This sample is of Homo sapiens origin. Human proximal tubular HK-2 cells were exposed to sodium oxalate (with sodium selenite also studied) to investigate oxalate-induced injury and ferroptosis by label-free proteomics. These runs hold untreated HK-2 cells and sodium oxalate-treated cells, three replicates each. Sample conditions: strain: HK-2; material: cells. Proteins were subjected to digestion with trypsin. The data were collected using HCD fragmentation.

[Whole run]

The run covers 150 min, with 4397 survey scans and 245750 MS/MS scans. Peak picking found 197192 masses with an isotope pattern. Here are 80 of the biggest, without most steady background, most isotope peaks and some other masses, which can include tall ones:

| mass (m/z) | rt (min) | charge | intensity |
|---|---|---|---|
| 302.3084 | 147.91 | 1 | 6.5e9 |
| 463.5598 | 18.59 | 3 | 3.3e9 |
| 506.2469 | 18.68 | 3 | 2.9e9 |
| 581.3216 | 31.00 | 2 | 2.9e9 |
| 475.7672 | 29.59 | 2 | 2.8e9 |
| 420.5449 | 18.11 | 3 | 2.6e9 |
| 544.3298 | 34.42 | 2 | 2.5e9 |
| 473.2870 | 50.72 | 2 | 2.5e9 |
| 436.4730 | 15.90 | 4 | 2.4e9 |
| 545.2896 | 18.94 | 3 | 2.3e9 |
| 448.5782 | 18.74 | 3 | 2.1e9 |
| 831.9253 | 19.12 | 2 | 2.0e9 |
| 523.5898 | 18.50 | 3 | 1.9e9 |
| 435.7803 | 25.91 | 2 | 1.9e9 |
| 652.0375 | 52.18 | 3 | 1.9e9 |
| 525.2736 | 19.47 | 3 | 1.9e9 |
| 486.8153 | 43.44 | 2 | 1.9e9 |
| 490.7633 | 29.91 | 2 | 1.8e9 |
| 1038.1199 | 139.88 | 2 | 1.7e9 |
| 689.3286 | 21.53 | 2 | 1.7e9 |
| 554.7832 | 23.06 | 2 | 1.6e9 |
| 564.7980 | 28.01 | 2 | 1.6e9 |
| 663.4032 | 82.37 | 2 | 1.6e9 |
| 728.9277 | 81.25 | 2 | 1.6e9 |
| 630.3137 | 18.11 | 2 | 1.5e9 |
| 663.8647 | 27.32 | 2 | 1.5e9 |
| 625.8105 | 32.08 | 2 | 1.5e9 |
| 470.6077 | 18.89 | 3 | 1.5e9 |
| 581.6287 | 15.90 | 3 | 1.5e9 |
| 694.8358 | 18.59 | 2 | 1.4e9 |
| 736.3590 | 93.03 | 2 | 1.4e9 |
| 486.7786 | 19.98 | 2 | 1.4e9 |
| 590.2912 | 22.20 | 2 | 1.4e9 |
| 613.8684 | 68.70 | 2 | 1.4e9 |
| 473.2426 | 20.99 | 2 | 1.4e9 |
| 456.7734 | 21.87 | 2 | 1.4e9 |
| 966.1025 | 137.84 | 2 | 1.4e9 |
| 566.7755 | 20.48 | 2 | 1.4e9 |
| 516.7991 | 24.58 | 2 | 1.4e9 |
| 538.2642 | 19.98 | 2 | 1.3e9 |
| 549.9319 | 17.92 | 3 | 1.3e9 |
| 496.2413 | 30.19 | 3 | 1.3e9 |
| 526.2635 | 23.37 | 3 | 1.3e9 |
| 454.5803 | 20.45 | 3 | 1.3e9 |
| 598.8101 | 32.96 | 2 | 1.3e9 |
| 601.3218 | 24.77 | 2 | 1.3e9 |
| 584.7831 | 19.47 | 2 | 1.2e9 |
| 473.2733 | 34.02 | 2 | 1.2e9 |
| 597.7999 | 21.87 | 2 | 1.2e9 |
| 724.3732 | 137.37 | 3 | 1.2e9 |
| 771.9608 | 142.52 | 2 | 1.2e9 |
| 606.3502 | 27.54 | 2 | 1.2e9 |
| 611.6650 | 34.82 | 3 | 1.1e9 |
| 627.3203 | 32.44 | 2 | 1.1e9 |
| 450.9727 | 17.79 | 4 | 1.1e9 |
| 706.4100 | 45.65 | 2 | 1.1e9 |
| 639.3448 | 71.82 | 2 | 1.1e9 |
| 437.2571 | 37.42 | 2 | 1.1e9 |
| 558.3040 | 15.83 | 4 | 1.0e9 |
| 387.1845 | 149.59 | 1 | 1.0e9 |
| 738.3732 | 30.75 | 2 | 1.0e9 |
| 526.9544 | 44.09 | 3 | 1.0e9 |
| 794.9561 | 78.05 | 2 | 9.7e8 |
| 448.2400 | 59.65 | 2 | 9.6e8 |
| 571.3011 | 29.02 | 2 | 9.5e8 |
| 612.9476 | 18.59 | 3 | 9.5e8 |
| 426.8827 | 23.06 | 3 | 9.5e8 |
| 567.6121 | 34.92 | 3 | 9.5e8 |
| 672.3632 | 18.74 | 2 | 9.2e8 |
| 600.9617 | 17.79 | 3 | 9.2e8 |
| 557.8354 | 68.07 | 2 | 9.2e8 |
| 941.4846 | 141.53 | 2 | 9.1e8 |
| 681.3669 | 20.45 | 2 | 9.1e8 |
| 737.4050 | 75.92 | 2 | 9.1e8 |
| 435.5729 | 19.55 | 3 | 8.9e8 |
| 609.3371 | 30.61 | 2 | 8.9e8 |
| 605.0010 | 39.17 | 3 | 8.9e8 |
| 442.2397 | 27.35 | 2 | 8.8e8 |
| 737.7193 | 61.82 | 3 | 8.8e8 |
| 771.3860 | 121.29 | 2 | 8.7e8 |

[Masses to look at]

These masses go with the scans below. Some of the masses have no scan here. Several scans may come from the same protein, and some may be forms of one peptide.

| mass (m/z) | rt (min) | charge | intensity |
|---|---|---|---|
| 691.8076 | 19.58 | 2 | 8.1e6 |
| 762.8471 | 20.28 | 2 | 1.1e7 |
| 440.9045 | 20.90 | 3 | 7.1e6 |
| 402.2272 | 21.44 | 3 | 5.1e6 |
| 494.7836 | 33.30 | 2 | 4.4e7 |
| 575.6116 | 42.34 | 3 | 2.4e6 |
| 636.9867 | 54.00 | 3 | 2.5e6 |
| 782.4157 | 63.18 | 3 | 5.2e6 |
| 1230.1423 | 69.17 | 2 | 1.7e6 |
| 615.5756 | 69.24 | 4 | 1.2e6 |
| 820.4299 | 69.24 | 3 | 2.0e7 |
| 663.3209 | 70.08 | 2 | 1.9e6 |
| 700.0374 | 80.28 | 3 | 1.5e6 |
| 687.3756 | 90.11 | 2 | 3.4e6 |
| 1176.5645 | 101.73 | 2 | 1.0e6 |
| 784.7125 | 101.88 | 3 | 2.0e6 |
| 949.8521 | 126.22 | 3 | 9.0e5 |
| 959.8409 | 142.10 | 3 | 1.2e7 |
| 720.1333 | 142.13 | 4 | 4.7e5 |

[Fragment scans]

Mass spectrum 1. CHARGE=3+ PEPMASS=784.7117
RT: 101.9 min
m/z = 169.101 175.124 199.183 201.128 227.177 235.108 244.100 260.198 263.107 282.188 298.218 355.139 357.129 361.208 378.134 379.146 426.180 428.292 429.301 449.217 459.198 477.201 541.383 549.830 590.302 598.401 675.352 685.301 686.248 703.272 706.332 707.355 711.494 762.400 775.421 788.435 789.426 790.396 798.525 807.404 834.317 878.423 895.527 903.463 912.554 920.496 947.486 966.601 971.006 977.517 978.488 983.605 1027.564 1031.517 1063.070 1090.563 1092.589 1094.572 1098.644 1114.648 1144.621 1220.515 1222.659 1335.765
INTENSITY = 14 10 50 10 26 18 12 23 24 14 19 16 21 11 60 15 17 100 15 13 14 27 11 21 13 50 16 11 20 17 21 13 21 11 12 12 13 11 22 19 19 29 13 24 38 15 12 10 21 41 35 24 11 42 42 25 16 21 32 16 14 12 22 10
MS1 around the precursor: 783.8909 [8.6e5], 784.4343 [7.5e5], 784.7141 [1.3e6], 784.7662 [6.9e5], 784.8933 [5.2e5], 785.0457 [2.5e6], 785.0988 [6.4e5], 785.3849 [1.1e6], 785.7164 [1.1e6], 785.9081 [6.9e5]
Identified fragments: 260.198 -> y(2) +LK | 428.292 -> y(4) +PA | 541.383 -> y(5) +L | 598.401 -> y(6) +G | 711.494 -> y(7) +L | 798.525 -> y(8) +S | 912.554 -> y(9) +N | 983.605 -> y(10) +A | 1114.648 -> y(11) +M | 703.272 -> b(6) | 834.317 -> b(7) +M | 895.527 -> y(9)-NH3 | 357.129 -> b(3)-H2O | 686.248 -> b(6)-NH3
Shortlist:
* QDMEQAMTSSEMANSLGLPALK, 0.90

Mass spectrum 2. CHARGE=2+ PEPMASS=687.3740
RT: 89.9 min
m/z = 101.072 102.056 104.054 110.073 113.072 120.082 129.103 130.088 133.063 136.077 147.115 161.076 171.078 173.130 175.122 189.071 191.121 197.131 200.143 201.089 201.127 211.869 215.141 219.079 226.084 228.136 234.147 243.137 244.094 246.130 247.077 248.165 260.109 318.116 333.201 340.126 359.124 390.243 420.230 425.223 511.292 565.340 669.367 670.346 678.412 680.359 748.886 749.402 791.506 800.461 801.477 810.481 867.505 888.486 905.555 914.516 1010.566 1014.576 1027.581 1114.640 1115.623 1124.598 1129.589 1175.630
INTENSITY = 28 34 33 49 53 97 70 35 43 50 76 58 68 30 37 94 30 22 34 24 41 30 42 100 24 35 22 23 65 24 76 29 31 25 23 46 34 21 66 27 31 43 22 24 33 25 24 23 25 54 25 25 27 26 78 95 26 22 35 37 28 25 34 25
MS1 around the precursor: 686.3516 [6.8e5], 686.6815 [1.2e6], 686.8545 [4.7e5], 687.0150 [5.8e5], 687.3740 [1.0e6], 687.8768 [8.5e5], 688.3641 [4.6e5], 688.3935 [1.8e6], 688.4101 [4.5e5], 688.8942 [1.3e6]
Identified fragments: 147.115 -> y(1) +K | 333.201 -> y(2) +W | 420.230 -> y(3) +S | 800.461 -> y(7) | 914.516 -> y(8) +N | 1114.640 -> y(10) +SL | 189.071 -> b(2) +GM | 260.109 -> b(3) +A | 129.103 -> y(1)-H2O | 130.088 -> y(1)-NH3 | 669.367 -> y(6)-H2O | 1010.566 -> y(9)-NH3 | 161.076 -> a(2) | 104.054 -> immonium M
Shortlist:
* GMASLNLPAVSWK, 0.99

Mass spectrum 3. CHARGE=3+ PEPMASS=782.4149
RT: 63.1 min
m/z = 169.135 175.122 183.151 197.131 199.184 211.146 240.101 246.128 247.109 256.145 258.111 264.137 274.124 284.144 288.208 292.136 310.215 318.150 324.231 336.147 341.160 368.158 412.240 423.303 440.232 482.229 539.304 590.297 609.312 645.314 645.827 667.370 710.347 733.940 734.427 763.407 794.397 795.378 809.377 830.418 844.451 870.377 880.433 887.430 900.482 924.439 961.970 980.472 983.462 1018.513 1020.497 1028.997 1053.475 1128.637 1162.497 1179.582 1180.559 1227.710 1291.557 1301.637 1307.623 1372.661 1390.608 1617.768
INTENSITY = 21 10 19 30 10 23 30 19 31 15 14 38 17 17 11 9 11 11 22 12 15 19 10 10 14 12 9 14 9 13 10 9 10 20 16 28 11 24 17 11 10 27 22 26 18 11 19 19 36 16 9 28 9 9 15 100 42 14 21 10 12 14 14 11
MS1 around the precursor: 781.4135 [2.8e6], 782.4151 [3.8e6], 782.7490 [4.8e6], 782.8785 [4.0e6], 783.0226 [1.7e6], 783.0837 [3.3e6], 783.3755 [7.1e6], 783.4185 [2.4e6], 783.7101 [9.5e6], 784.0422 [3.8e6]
Identified fragments: 763.407 -> y(7) | 900.482 -> y(8) +H | 1301.637 -> y(11) +C(cam)LQ | 1372.661 -> y(12) +A | 794.397 -> y(14)^2 +SQ | 880.433 -> y(16)^2 +TA | 961.970 -> y(17)^2 +Y | 197.131 -> b(2) +VP | 310.215 -> b(3) +I | 423.303 -> b(4) +L | 1018.513 -> b(19)^2 | 169.135 -> a(2)
Shortlist:
* VPILYTASQAC(cam)LQHPDVAAYK, 0.90

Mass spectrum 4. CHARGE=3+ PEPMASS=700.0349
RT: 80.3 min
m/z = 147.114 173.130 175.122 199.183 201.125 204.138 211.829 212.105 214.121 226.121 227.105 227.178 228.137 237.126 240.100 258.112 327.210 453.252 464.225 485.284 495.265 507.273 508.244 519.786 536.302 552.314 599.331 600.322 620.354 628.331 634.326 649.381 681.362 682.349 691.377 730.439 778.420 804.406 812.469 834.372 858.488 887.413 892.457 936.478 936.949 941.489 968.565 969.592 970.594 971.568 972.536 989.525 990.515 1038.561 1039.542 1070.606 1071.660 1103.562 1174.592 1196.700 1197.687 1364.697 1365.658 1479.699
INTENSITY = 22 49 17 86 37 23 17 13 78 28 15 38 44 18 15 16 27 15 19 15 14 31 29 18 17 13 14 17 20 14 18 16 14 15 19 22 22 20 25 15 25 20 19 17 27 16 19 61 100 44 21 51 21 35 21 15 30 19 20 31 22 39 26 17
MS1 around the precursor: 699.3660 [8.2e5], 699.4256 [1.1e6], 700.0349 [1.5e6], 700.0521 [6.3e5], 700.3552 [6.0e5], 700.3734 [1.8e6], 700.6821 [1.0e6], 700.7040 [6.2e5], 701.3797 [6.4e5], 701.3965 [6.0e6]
Identified fragments: 147.114 -> y(1) +K | 204.138 -> y(3)^2 +FL | 536.302 -> y(4) +E | 649.381 -> y(5) +L | 812.469 -> y(6) +Y | 941.489 -> y(7) +E | 1038.561 -> y(8) +P | 519.786 -> y(8)^2 | 634.326 -> y(10)^2 +DN | 1364.697 -> y(11) +P | 1479.699 -> y(12) +D | 804.406 -> y(13)^2 +K | 936.478 -> y(15)^2 +TY | 227.178 -> b(2) +II | 199.183 -> a(2) | 508.244 -> int TYKD
Shortlist:
* IITYKDPDNPEYLEFLK, 0.90

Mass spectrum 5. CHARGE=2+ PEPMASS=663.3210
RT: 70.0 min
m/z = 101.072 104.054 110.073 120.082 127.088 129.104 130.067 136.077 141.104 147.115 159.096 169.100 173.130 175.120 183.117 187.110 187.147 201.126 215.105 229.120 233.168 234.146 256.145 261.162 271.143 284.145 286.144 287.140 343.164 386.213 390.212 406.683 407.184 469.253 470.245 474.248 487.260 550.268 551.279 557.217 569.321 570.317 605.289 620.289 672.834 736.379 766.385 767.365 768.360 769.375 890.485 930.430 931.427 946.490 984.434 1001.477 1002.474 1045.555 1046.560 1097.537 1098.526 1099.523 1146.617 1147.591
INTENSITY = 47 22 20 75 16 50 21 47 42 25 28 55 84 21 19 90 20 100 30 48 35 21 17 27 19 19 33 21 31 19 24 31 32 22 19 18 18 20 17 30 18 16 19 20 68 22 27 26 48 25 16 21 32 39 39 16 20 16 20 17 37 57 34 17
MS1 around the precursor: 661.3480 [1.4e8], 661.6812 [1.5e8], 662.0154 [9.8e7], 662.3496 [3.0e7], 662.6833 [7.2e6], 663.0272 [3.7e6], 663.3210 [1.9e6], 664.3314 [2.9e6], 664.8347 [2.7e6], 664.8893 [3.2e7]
Identified fragments: 175.120 -> y(1) +R | 474.248 -> y(5) | 605.289 -> y(6) +M | 768.360 -> y(7) +Y | 984.434 -> y(9) +SE | 229.120 -> b(2) +DL | 201.126 -> a(2) | 104.054 -> immonium M | 136.077 -> immonium Y
Shortlist:
* DLLSEYMGNAGR, 0.90

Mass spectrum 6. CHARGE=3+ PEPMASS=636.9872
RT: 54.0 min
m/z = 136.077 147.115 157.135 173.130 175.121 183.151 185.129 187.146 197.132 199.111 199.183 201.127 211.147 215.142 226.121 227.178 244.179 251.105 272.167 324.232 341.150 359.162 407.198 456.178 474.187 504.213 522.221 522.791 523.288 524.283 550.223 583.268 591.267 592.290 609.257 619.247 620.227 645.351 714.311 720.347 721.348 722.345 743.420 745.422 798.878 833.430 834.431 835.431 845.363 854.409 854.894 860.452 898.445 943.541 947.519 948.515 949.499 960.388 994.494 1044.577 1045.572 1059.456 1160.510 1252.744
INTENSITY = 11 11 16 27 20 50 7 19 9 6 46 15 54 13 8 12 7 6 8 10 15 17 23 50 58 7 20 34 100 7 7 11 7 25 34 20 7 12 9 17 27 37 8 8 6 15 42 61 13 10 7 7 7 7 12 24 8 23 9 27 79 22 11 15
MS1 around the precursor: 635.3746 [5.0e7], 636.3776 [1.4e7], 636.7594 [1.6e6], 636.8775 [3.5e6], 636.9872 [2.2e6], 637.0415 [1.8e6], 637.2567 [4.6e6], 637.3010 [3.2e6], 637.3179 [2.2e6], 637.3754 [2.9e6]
Identified fragments: 147.115 -> y(1) +K | 994.494 -> y(7) | 798.878 -> y(12)^2 | 185.129 -> b(2) +LA | 157.135 -> a(2)
Shortlist:
* LAQENMDLFKEQWEK, 0.90

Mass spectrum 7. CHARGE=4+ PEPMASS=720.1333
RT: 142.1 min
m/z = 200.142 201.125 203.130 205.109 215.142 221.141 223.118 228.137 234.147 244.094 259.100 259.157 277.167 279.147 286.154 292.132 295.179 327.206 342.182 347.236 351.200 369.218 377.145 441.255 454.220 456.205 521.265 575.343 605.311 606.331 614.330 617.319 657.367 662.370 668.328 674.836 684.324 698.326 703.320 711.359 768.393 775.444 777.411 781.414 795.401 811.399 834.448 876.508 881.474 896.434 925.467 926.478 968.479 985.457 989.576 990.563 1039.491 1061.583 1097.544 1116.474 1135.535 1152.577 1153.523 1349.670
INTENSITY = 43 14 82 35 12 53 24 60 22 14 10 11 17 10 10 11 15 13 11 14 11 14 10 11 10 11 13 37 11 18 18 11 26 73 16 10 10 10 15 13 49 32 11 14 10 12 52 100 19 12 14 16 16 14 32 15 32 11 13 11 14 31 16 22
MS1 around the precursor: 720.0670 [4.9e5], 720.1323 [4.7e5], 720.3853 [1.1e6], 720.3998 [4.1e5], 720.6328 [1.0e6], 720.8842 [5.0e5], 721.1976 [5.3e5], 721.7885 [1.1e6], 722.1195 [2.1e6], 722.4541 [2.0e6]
Identified fragments: 234.147 -> y(2) +SK | 347.236 -> y(3) +I | 606.331 -> y(5) +C(cam)V | 834.448 -> y(7) +DL | 1061.583 -> y(9) +NI | 1349.670 -> y(13) | 228.137 -> b(2) +NL | 327.206 -> b(3) +V | 614.330 -> b(6) +SEA | 926.478 -> b(10) | 215.142 -> y(4)-NH3^2 | 351.200 -> y(6)-H2O^2 | 781.414 -> b(8)-NH3 | 200.142 -> a(2)
Shortlist:
* NLVSEAIAAGIFNDLGSGSNIDLC(cam)VISK, 0.90

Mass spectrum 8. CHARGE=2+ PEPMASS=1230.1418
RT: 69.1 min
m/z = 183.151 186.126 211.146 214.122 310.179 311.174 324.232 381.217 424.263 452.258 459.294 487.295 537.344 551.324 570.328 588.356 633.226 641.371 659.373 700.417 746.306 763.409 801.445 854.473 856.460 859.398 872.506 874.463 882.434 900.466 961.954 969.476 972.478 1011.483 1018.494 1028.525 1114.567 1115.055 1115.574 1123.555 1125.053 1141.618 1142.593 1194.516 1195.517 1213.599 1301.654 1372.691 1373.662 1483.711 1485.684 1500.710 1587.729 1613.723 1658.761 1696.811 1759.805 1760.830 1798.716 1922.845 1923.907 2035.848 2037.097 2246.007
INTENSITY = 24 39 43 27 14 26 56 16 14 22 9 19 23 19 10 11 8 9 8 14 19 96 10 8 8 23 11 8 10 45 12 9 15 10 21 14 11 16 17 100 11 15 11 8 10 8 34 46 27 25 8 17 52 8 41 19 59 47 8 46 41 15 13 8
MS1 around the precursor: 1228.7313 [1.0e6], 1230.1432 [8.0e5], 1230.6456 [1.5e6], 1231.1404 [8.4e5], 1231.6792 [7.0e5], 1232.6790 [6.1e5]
Against scan 3, the neutral mass is about 114.05 Da heavier. Recurring here: scan 3's y(7), y(8), y(11), y(12) and y(17)^2. Shifted by that mass: scan 3's b(2) to 311.174 (b(3) here), b(3) to 424.263 (b(4) here), b(4) to 537.344 (b(5) here).
Identified fragments: 310.179 -> y(2) +YK | 381.217 -> y(3) +A | 452.258 -> y(4) +A | 551.324 -> y(5) +V | 763.409 -> y(7) +PD | 900.466 -> y(8) +H | 1028.525 -> y(9) +Q | 1141.618 -> y(10) +L | 1301.654 -> y(11) +C(cam) | 1372.691 -> y(12) +A | 1500.710 -> y(13) +Q | 1587.729 -> y(14) +S | 961.954 -> y(17)^2 +YTA | 1018.494 -> y(18)^2 +L | 1123.555 -> y(20)^2 +PI | 214.122 -> b(2) +NV | 311.174 -> b(3) +P | 424.263 -> b(4) +I | 537.344 -> b(5) +L | 700.417 -> b(6) +Y | 801.445 -> b(7) +T | 872.506 -> b(8) +A | 882.434 -> y(8)-H2O | 1011.483 -> y(9)-NH3 | 1483.711 -> y(13)-NH3 | 1114.567 -> y(20)-H2O^2 | 1115.055 -> y(20)-NH3^2 | 854.473 -> b(8)-H2O | 186.126 -> a(2) | 183.151 -> int PI-CO | 211.146 -> int PI | 324.232 -> int PIL | 487.295 -> int PILY
Shortlist:
* NVPILYTASQAC(cam)LQHPDVAAYK, 0.99

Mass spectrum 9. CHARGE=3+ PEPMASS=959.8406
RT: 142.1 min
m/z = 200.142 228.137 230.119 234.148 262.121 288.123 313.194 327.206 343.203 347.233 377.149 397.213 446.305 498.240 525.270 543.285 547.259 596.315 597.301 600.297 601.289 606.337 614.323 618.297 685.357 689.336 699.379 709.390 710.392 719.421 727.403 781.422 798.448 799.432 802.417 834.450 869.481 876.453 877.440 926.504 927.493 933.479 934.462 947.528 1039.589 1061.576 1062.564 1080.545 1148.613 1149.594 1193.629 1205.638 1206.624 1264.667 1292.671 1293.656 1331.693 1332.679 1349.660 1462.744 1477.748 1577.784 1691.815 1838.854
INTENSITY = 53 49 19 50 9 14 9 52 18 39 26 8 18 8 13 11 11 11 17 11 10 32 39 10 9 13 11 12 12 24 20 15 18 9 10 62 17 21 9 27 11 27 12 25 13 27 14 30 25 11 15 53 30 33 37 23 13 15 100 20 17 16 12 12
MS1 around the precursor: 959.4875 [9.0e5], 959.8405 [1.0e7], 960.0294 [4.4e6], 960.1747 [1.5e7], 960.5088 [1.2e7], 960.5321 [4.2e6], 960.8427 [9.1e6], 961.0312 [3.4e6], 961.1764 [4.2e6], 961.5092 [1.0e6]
The same neutral mass as scan 7, in a different charge state and at about the same time. Shared peaks include that scan's b(2), b(3), b(6), y(2), y(3), y(5), y(7) and y(9).
Identified fragments: 234.148 -> y(2) +SK | 347.233 -> y(3) +I | 446.305 -> y(4) +V | 606.337 -> y(5) +C(cam) | 719.421 -> y(6) +L | 834.450 -> y(7) +D | 947.528 -> y(8) +I | 1061.576 -> y(9) +N | 1148.613 -> y(10) +S | 1205.638 -> y(11) +G | 1292.671 -> y(12) +S | 1577.784 -> y(15) +DLG | 228.137 -> b(2) +NL | 327.206 -> b(3) +V | 543.285 -> b(5) +SE | 614.323 -> b(6) +A | 727.403 -> b(7) +I | 798.448 -> b(8) +A | 869.481 -> b(9) +A | 926.504 -> b(10) +G | 1039.589 -> b(11) +I | 1331.693 -> y(13)-H2O | 1332.679 -> y(13)-NH3 | 397.213 -> b(4)-NH3 | 525.270 -> b(5)-H2O | 596.315 -> b(6)-H2O | 597.301 -> b(6)-NH3 | 709.390 -> b(7)-H2O | 710.392 -> b(7)-NH3 | 781.422 -> b(8)-NH3 | 200.142 -> a(2) | 262.121 -> int FN | 288.123 -> int SEA | 377.149 -> int FND
Shortlist:
* NLVSEAIAAGIFNDLGSGSNIDLC(cam)VISK, 0.99
Further peaks fit a co-eluting peptide: TQLVNVAIFGPPWMAFK (2+), giving 343.203 -> b(3) | 876.453 -> y(7) | 933.479 -> y(8) | 1080.545 -> y(9) | 1193.629 -> y(10) | 1264.667 -> y(11)

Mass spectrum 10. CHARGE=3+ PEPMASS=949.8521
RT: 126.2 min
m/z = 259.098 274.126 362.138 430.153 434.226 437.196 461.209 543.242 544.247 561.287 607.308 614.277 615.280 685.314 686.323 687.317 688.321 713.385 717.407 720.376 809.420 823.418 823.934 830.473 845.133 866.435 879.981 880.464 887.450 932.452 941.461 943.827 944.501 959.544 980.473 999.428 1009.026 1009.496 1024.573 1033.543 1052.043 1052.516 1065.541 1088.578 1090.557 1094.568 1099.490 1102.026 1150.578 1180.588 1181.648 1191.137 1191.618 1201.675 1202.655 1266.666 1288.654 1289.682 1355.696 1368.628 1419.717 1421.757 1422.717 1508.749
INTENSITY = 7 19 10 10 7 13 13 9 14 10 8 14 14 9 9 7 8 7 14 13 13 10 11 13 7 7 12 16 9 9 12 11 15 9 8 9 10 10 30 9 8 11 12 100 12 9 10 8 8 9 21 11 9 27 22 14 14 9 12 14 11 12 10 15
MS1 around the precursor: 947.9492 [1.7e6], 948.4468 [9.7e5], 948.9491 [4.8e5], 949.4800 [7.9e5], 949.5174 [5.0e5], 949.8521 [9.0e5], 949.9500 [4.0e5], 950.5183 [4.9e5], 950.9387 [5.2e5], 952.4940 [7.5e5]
Identified fragments: 434.226 -> y(3) +MQR | 717.407 -> y(6) +GLL | 959.544 -> y(8) +EL | 1088.578 -> y(9) +E | 1201.675 -> y(10) +L | 713.385 -> y(12)^2 +SH | 1266.666 -> y(22)^2 | 1180.588 -> b(11) | 1421.757 -> b(13) +LQ | 823.418 -> b(15)^2 +SH | 879.981 -> b(16)^2 +L | 944.501 -> b(17)^2 +E | 1009.026 -> b(18)^2 +E | 1065.541 -> b(19)^2 +L | 943.827 -> precursor-NH3^3
Shortlist:
* GEQPPFRPSLALQSHLEELGLLMQR via the M+1 peak, 0.90

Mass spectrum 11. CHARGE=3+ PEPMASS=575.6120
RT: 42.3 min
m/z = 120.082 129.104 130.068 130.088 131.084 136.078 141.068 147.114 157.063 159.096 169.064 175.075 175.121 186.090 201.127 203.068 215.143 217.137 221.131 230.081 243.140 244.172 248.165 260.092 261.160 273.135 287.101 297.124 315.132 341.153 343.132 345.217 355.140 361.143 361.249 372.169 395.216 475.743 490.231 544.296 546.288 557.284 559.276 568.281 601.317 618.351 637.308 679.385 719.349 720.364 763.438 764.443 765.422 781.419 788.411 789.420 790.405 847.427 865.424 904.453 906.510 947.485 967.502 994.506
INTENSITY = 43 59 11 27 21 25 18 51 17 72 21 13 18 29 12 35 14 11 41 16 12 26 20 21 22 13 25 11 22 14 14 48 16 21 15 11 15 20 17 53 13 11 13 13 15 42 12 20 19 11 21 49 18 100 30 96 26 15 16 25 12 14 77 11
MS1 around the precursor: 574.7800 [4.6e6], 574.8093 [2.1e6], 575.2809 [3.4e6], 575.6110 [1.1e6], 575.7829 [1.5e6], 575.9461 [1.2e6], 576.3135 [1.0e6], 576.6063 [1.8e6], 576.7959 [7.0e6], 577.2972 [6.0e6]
Identified fragments: 147.114 -> y(1) +K | 719.349 -> y(5) | 847.427 -> y(6) +K | 994.506 -> y(7) +F | 129.104 -> y(1)-H2O | 130.088 -> y(1)-NH3 | 130.068 -> y(2)-NH3^2 | 120.082 -> immonium F
Shortlist:
* QENMDLFKEQWEK, 0.65

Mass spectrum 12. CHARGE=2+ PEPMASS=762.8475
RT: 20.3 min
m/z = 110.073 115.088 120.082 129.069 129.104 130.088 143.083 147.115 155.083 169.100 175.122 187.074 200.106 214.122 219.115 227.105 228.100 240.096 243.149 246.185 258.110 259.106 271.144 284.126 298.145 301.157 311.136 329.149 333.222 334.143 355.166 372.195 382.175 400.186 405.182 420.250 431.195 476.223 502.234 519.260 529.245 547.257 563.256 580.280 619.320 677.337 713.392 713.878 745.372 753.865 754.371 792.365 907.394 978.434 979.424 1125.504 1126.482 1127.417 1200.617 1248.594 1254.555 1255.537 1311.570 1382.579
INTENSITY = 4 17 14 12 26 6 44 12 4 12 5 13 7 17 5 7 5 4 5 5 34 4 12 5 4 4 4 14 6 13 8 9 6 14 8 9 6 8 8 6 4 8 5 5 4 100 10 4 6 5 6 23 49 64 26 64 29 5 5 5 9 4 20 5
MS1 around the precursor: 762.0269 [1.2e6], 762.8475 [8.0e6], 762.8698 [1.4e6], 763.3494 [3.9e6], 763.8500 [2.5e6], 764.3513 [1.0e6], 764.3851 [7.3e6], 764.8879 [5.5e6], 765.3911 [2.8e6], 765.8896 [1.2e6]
Identified fragments: 147.115 -> y(1) +K | 246.185 -> y(2) +V | 333.222 -> y(3) +S | 420.250 -> y(4) +S | 580.280 -> y(5) +C(cam) | 677.337 -> y(6) +P | 792.365 -> y(7) +D | 907.394 -> y(8) +D | 978.434 -> y(9) +A | 1125.504 -> y(10) +F | 563.256 -> y(10)^2 | 1254.555 -> y(11) +E | 1311.570 -> y(12) +G | 143.083 -> b(2) +AA | 214.122 -> b(3) +A | 271.144 -> b(4) +G | 400.186 -> b(5) +E | 547.257 -> b(6) +F | 129.104 -> y(1)-H2O | 130.088 -> y(1)-NH3 | 382.175 -> b(5)-H2O | 529.245 -> b(6)-H2O | 115.088 -> a(2) | 243.149 -> a(4) | 372.195 -> a(5) | 519.260 -> a(6) | 129.069 -> int AG | 187.074 -> int GE | 200.106 -> int AAG | 219.115 -> int FA | 258.110 -> int AGE | 329.149 -> int AAGE | 334.143 -> int GEF | 405.182 -> int AGEF | 120.082 -> immonium F
Shortlist:
* AAAGEFADDPC(cam)SSVK, 0.99

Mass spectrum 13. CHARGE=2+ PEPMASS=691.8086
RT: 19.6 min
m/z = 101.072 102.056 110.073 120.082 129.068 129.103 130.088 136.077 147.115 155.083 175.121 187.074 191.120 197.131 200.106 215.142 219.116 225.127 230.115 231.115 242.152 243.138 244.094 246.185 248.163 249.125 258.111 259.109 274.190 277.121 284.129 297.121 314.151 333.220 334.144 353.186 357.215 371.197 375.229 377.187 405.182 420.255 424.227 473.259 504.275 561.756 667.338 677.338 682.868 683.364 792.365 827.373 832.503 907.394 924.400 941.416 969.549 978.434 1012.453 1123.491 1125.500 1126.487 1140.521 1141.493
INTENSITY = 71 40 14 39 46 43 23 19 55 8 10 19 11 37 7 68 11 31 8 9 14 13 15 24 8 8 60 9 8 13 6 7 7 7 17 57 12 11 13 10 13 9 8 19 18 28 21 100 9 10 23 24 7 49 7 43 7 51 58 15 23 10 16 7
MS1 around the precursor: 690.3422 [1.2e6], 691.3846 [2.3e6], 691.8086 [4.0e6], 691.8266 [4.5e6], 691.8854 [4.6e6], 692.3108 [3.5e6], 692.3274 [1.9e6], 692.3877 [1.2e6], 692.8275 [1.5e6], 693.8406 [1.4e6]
Compared with scan 12, this peptide measures about 142.08 Da lighter. Shared peaks include scan 12's y(2), y(3), y(4), y(6), y(7), y(8), y(9) and y(10). Shifted by that mass: that scan's b(4) to 129.068 (b(2) here), b(5) to 258.111 (b(3) here), b(6) to 405.182 (b(4) here).
Identified fragments: 147.115 -> y(1) +K | 246.185 -> y(2) +V | 333.220 -> y(3) +S | 420.255 -> y(4) +S | 677.338 -> y(6) +PC(cam) | 792.365 -> y(7) +D | 907.394 -> y(8) +D | 978.434 -> y(9) +A | 1125.500 -> y(10) +F | 129.068 -> b(2) +AG | 258.111 -> b(3) +E | 405.182 -> b(4) +F | 129.103 -> y(1)-H2O | 130.088 -> y(1)-NH3 | 101.072 -> a(2) | 230.115 -> a(3) | 377.187 -> a(4) | 187.074 -> int GE | 191.120 -> int FA-CO | 219.116 -> int FA | 249.125 -> int EF-CO | 259.109 -> int EF-H2O | 277.121 -> int EF | 334.144 -> int GEF | 102.056 -> immonium E | 120.082 -> immonium F
Shortlist:
* AGEFADDPC(cam)SSVK, 0.99

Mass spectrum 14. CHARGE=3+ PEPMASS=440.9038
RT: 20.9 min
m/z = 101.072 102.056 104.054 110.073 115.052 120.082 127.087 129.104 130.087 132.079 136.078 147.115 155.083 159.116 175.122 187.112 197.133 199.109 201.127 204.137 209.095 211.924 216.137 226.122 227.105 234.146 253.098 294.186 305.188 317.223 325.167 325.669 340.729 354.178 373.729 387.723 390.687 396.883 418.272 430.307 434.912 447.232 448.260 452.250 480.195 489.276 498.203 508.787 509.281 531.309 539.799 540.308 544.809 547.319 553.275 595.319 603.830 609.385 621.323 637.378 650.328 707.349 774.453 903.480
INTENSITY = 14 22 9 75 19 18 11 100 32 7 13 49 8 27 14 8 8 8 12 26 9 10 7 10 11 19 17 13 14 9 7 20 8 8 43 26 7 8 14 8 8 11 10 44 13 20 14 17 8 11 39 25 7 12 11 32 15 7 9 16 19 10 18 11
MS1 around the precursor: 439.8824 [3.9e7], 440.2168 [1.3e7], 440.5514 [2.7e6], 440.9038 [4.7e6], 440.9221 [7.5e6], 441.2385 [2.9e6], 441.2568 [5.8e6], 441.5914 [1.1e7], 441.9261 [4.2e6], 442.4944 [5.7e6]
Identified fragments: 175.122 -> y(1) +R | 621.323 -> y(4) +PYW | 489.276 -> y(7)^2 +SIR | 539.799 -> y(8)^2 +T | 603.830 -> y(9)^2 +Q | 115.052 -> b(2) +GG | 595.319 -> y(9)-NH3^2 | 101.072 -> immonium Q | 136.078 -> immonium Y
Shortlist:
* GGQTSIRPYWR, 0.80

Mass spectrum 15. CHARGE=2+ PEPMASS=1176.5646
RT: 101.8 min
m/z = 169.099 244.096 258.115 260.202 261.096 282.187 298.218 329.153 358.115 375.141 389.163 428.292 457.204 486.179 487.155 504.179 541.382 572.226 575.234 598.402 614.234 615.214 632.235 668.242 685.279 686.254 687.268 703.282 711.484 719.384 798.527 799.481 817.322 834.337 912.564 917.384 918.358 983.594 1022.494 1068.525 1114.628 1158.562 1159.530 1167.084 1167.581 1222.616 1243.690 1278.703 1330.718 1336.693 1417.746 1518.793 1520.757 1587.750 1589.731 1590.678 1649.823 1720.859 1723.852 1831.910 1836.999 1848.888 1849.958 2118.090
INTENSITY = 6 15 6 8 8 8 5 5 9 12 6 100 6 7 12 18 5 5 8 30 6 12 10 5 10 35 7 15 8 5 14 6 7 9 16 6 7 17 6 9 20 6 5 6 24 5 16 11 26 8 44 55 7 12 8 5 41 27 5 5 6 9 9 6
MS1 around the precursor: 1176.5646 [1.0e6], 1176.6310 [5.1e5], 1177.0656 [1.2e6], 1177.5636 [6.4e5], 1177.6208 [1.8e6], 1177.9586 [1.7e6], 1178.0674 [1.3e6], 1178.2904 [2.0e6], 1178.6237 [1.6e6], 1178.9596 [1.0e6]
The same neutral mass as scan 1, in a different charge state and at about the same time. Shared peaks include scan 1's y(4), y(5), y(6), y(7), y(8), y(9), y(10) and y(11).
Identified fragments: 260.202 -> y(2) +LK | 428.292 -> y(4) +PA | 541.382 -> y(5) +L | 598.402 -> y(6) +G | 711.484 -> y(7) +L | 798.527 -> y(8) +S | 912.564 -> y(9) +N | 983.594 -> y(10) +A | 1114.628 -> y(11) +M | 1243.690 -> y(12) +E | 1330.718 -> y(13) +S | 1417.746 -> y(14) +S | 1518.793 -> y(15) +T | 1649.823 -> y(16) +M | 1720.859 -> y(17) +A | 1848.888 -> y(18) +Q | 244.096 -> b(2) +QD | 375.141 -> b(3) +M | 504.179 -> b(4) +E | 632.235 -> b(5) +Q | 703.282 -> b(6) +A | 834.337 -> b(7) +M | 1831.910 -> y(18)-NH3 | 358.115 -> b(3)-NH3 | 486.179 -> b(4)-H2O | 487.155 -> b(4)-NH3 | 614.234 -> b(5)-H2O | 615.214 -> b(5)-NH3 | 685.279 -> b(6)-H2O | 686.254 -> b(6)-NH3 | 918.358 -> b(8)-NH3 | 169.099 -> int PA | 261.096 -> int ME
Shortlist:
* QDMEQAMTSSEMANSLGLPALK, 0.99

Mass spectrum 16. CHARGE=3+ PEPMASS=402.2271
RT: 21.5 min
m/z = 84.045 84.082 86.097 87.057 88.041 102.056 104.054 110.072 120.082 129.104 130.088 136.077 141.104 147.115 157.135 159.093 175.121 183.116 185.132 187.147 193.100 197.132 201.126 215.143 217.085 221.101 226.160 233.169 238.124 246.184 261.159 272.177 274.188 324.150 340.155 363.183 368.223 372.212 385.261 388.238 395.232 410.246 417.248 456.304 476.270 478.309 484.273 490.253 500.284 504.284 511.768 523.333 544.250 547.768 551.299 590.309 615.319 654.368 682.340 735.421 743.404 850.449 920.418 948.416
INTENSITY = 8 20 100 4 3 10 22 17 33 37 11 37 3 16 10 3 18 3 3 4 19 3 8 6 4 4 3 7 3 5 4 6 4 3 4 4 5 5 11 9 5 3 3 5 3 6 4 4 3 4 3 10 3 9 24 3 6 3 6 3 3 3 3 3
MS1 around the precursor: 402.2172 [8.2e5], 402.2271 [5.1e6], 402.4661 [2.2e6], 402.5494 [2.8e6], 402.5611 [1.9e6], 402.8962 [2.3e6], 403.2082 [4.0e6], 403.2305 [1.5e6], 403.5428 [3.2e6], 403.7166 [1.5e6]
Identified fragments: 175.121 -> y(1) +R | 274.188 -> y(2) +V | 388.238 -> y(3) +N | 551.299 -> y(4) +Y | 682.340 -> y(5) +M | 490.253 -> y(8)^2 +PSL | 226.160 -> b(2) +KP | 410.246 -> b(4) +PS | 523.333 -> b(5) +L | 654.368 -> b(6) +M | 183.116 -> int SL-H2O | 201.126 -> int SL | 395.232 -> int PPSL | 84.082 -> immonium K-NH3 | 86.097 -> immonium L/I | 87.057 -> immonium N | 104.054 -> immonium M | 136.077 -> immonium Y
Shortlist:
* KPPSLMYNVR, 0.99

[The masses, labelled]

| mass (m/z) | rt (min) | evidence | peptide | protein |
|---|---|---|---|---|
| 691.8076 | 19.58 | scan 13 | AGEFADDPC(cam)SSVK | CTNNA1 |
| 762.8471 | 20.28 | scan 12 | AAAGEFADDPC(cam)SSVK | CTNNA1 |
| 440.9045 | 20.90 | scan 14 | GGQTSIRPYWR (uncertain) | ARL1, if the peptide is right |
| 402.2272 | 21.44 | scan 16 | KPPSLMYNVR | NOA1 |
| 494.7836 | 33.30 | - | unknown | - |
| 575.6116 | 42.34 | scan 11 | QENMDLFKEQWEK (uncertain) | CTNNA1, if the peptide is right |
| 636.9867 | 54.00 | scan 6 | LAQENMDLFKEQWEK | CTNNA1 |
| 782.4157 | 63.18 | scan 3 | VPILYTASQAC(cam)LQHPDVAAYK | CTNNA1 |
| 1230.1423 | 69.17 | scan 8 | NVPILYTASQAC(cam)LQHPDVAAYK | CTNNA1 |
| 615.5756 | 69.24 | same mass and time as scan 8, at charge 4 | NVPILYTASQAC(cam)LQHPDVAAYK | CTNNA1 |
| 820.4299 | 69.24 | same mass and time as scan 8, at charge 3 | NVPILYTASQAC(cam)LQHPDVAAYK | CTNNA1 |
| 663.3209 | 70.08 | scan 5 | DLLSEYMGNAGR | CTNNA1 |
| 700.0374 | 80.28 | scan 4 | IITYKDPDNPEYLEFLK | NPR1 |
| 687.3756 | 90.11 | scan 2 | GMASLNLPAVSWK | CTNNA1 |
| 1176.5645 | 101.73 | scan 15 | QDMEQAMTSSEMANSLGLPALK | ARL1 |
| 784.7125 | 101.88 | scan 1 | QDMEQAMTSSEMANSLGLPALK | ARL1 |
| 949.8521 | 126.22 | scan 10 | GEQPPFRPSLALQSHLEELGLLMQR via the M+1 peak | NPR1 |
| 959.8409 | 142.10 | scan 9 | NLVSEAIAAGIFNDLGSGSNIDLC(cam)VISK | PSMB7 |
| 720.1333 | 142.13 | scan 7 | NLVSEAIAAGIFNDLGSGSNIDLC(cam)VISK | PSMB7 |

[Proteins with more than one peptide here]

- Scans 2, 3, 5, 6, 8, 12 and 13: 7 peptides of Catenin alpha-1 (CTNNA1, P35221). These scans cover residues 106-120, 217-238, 346-357, 479-493 and 848-860 of its 906 residues. Scan 11 may belong here too.
- Scans 4 and 10: 2 peptides of Atrial natriuretic peptide receptor 1 (NPR1, P16066). These scans cover residues 311-327 and 758-782 of its 1061 residues.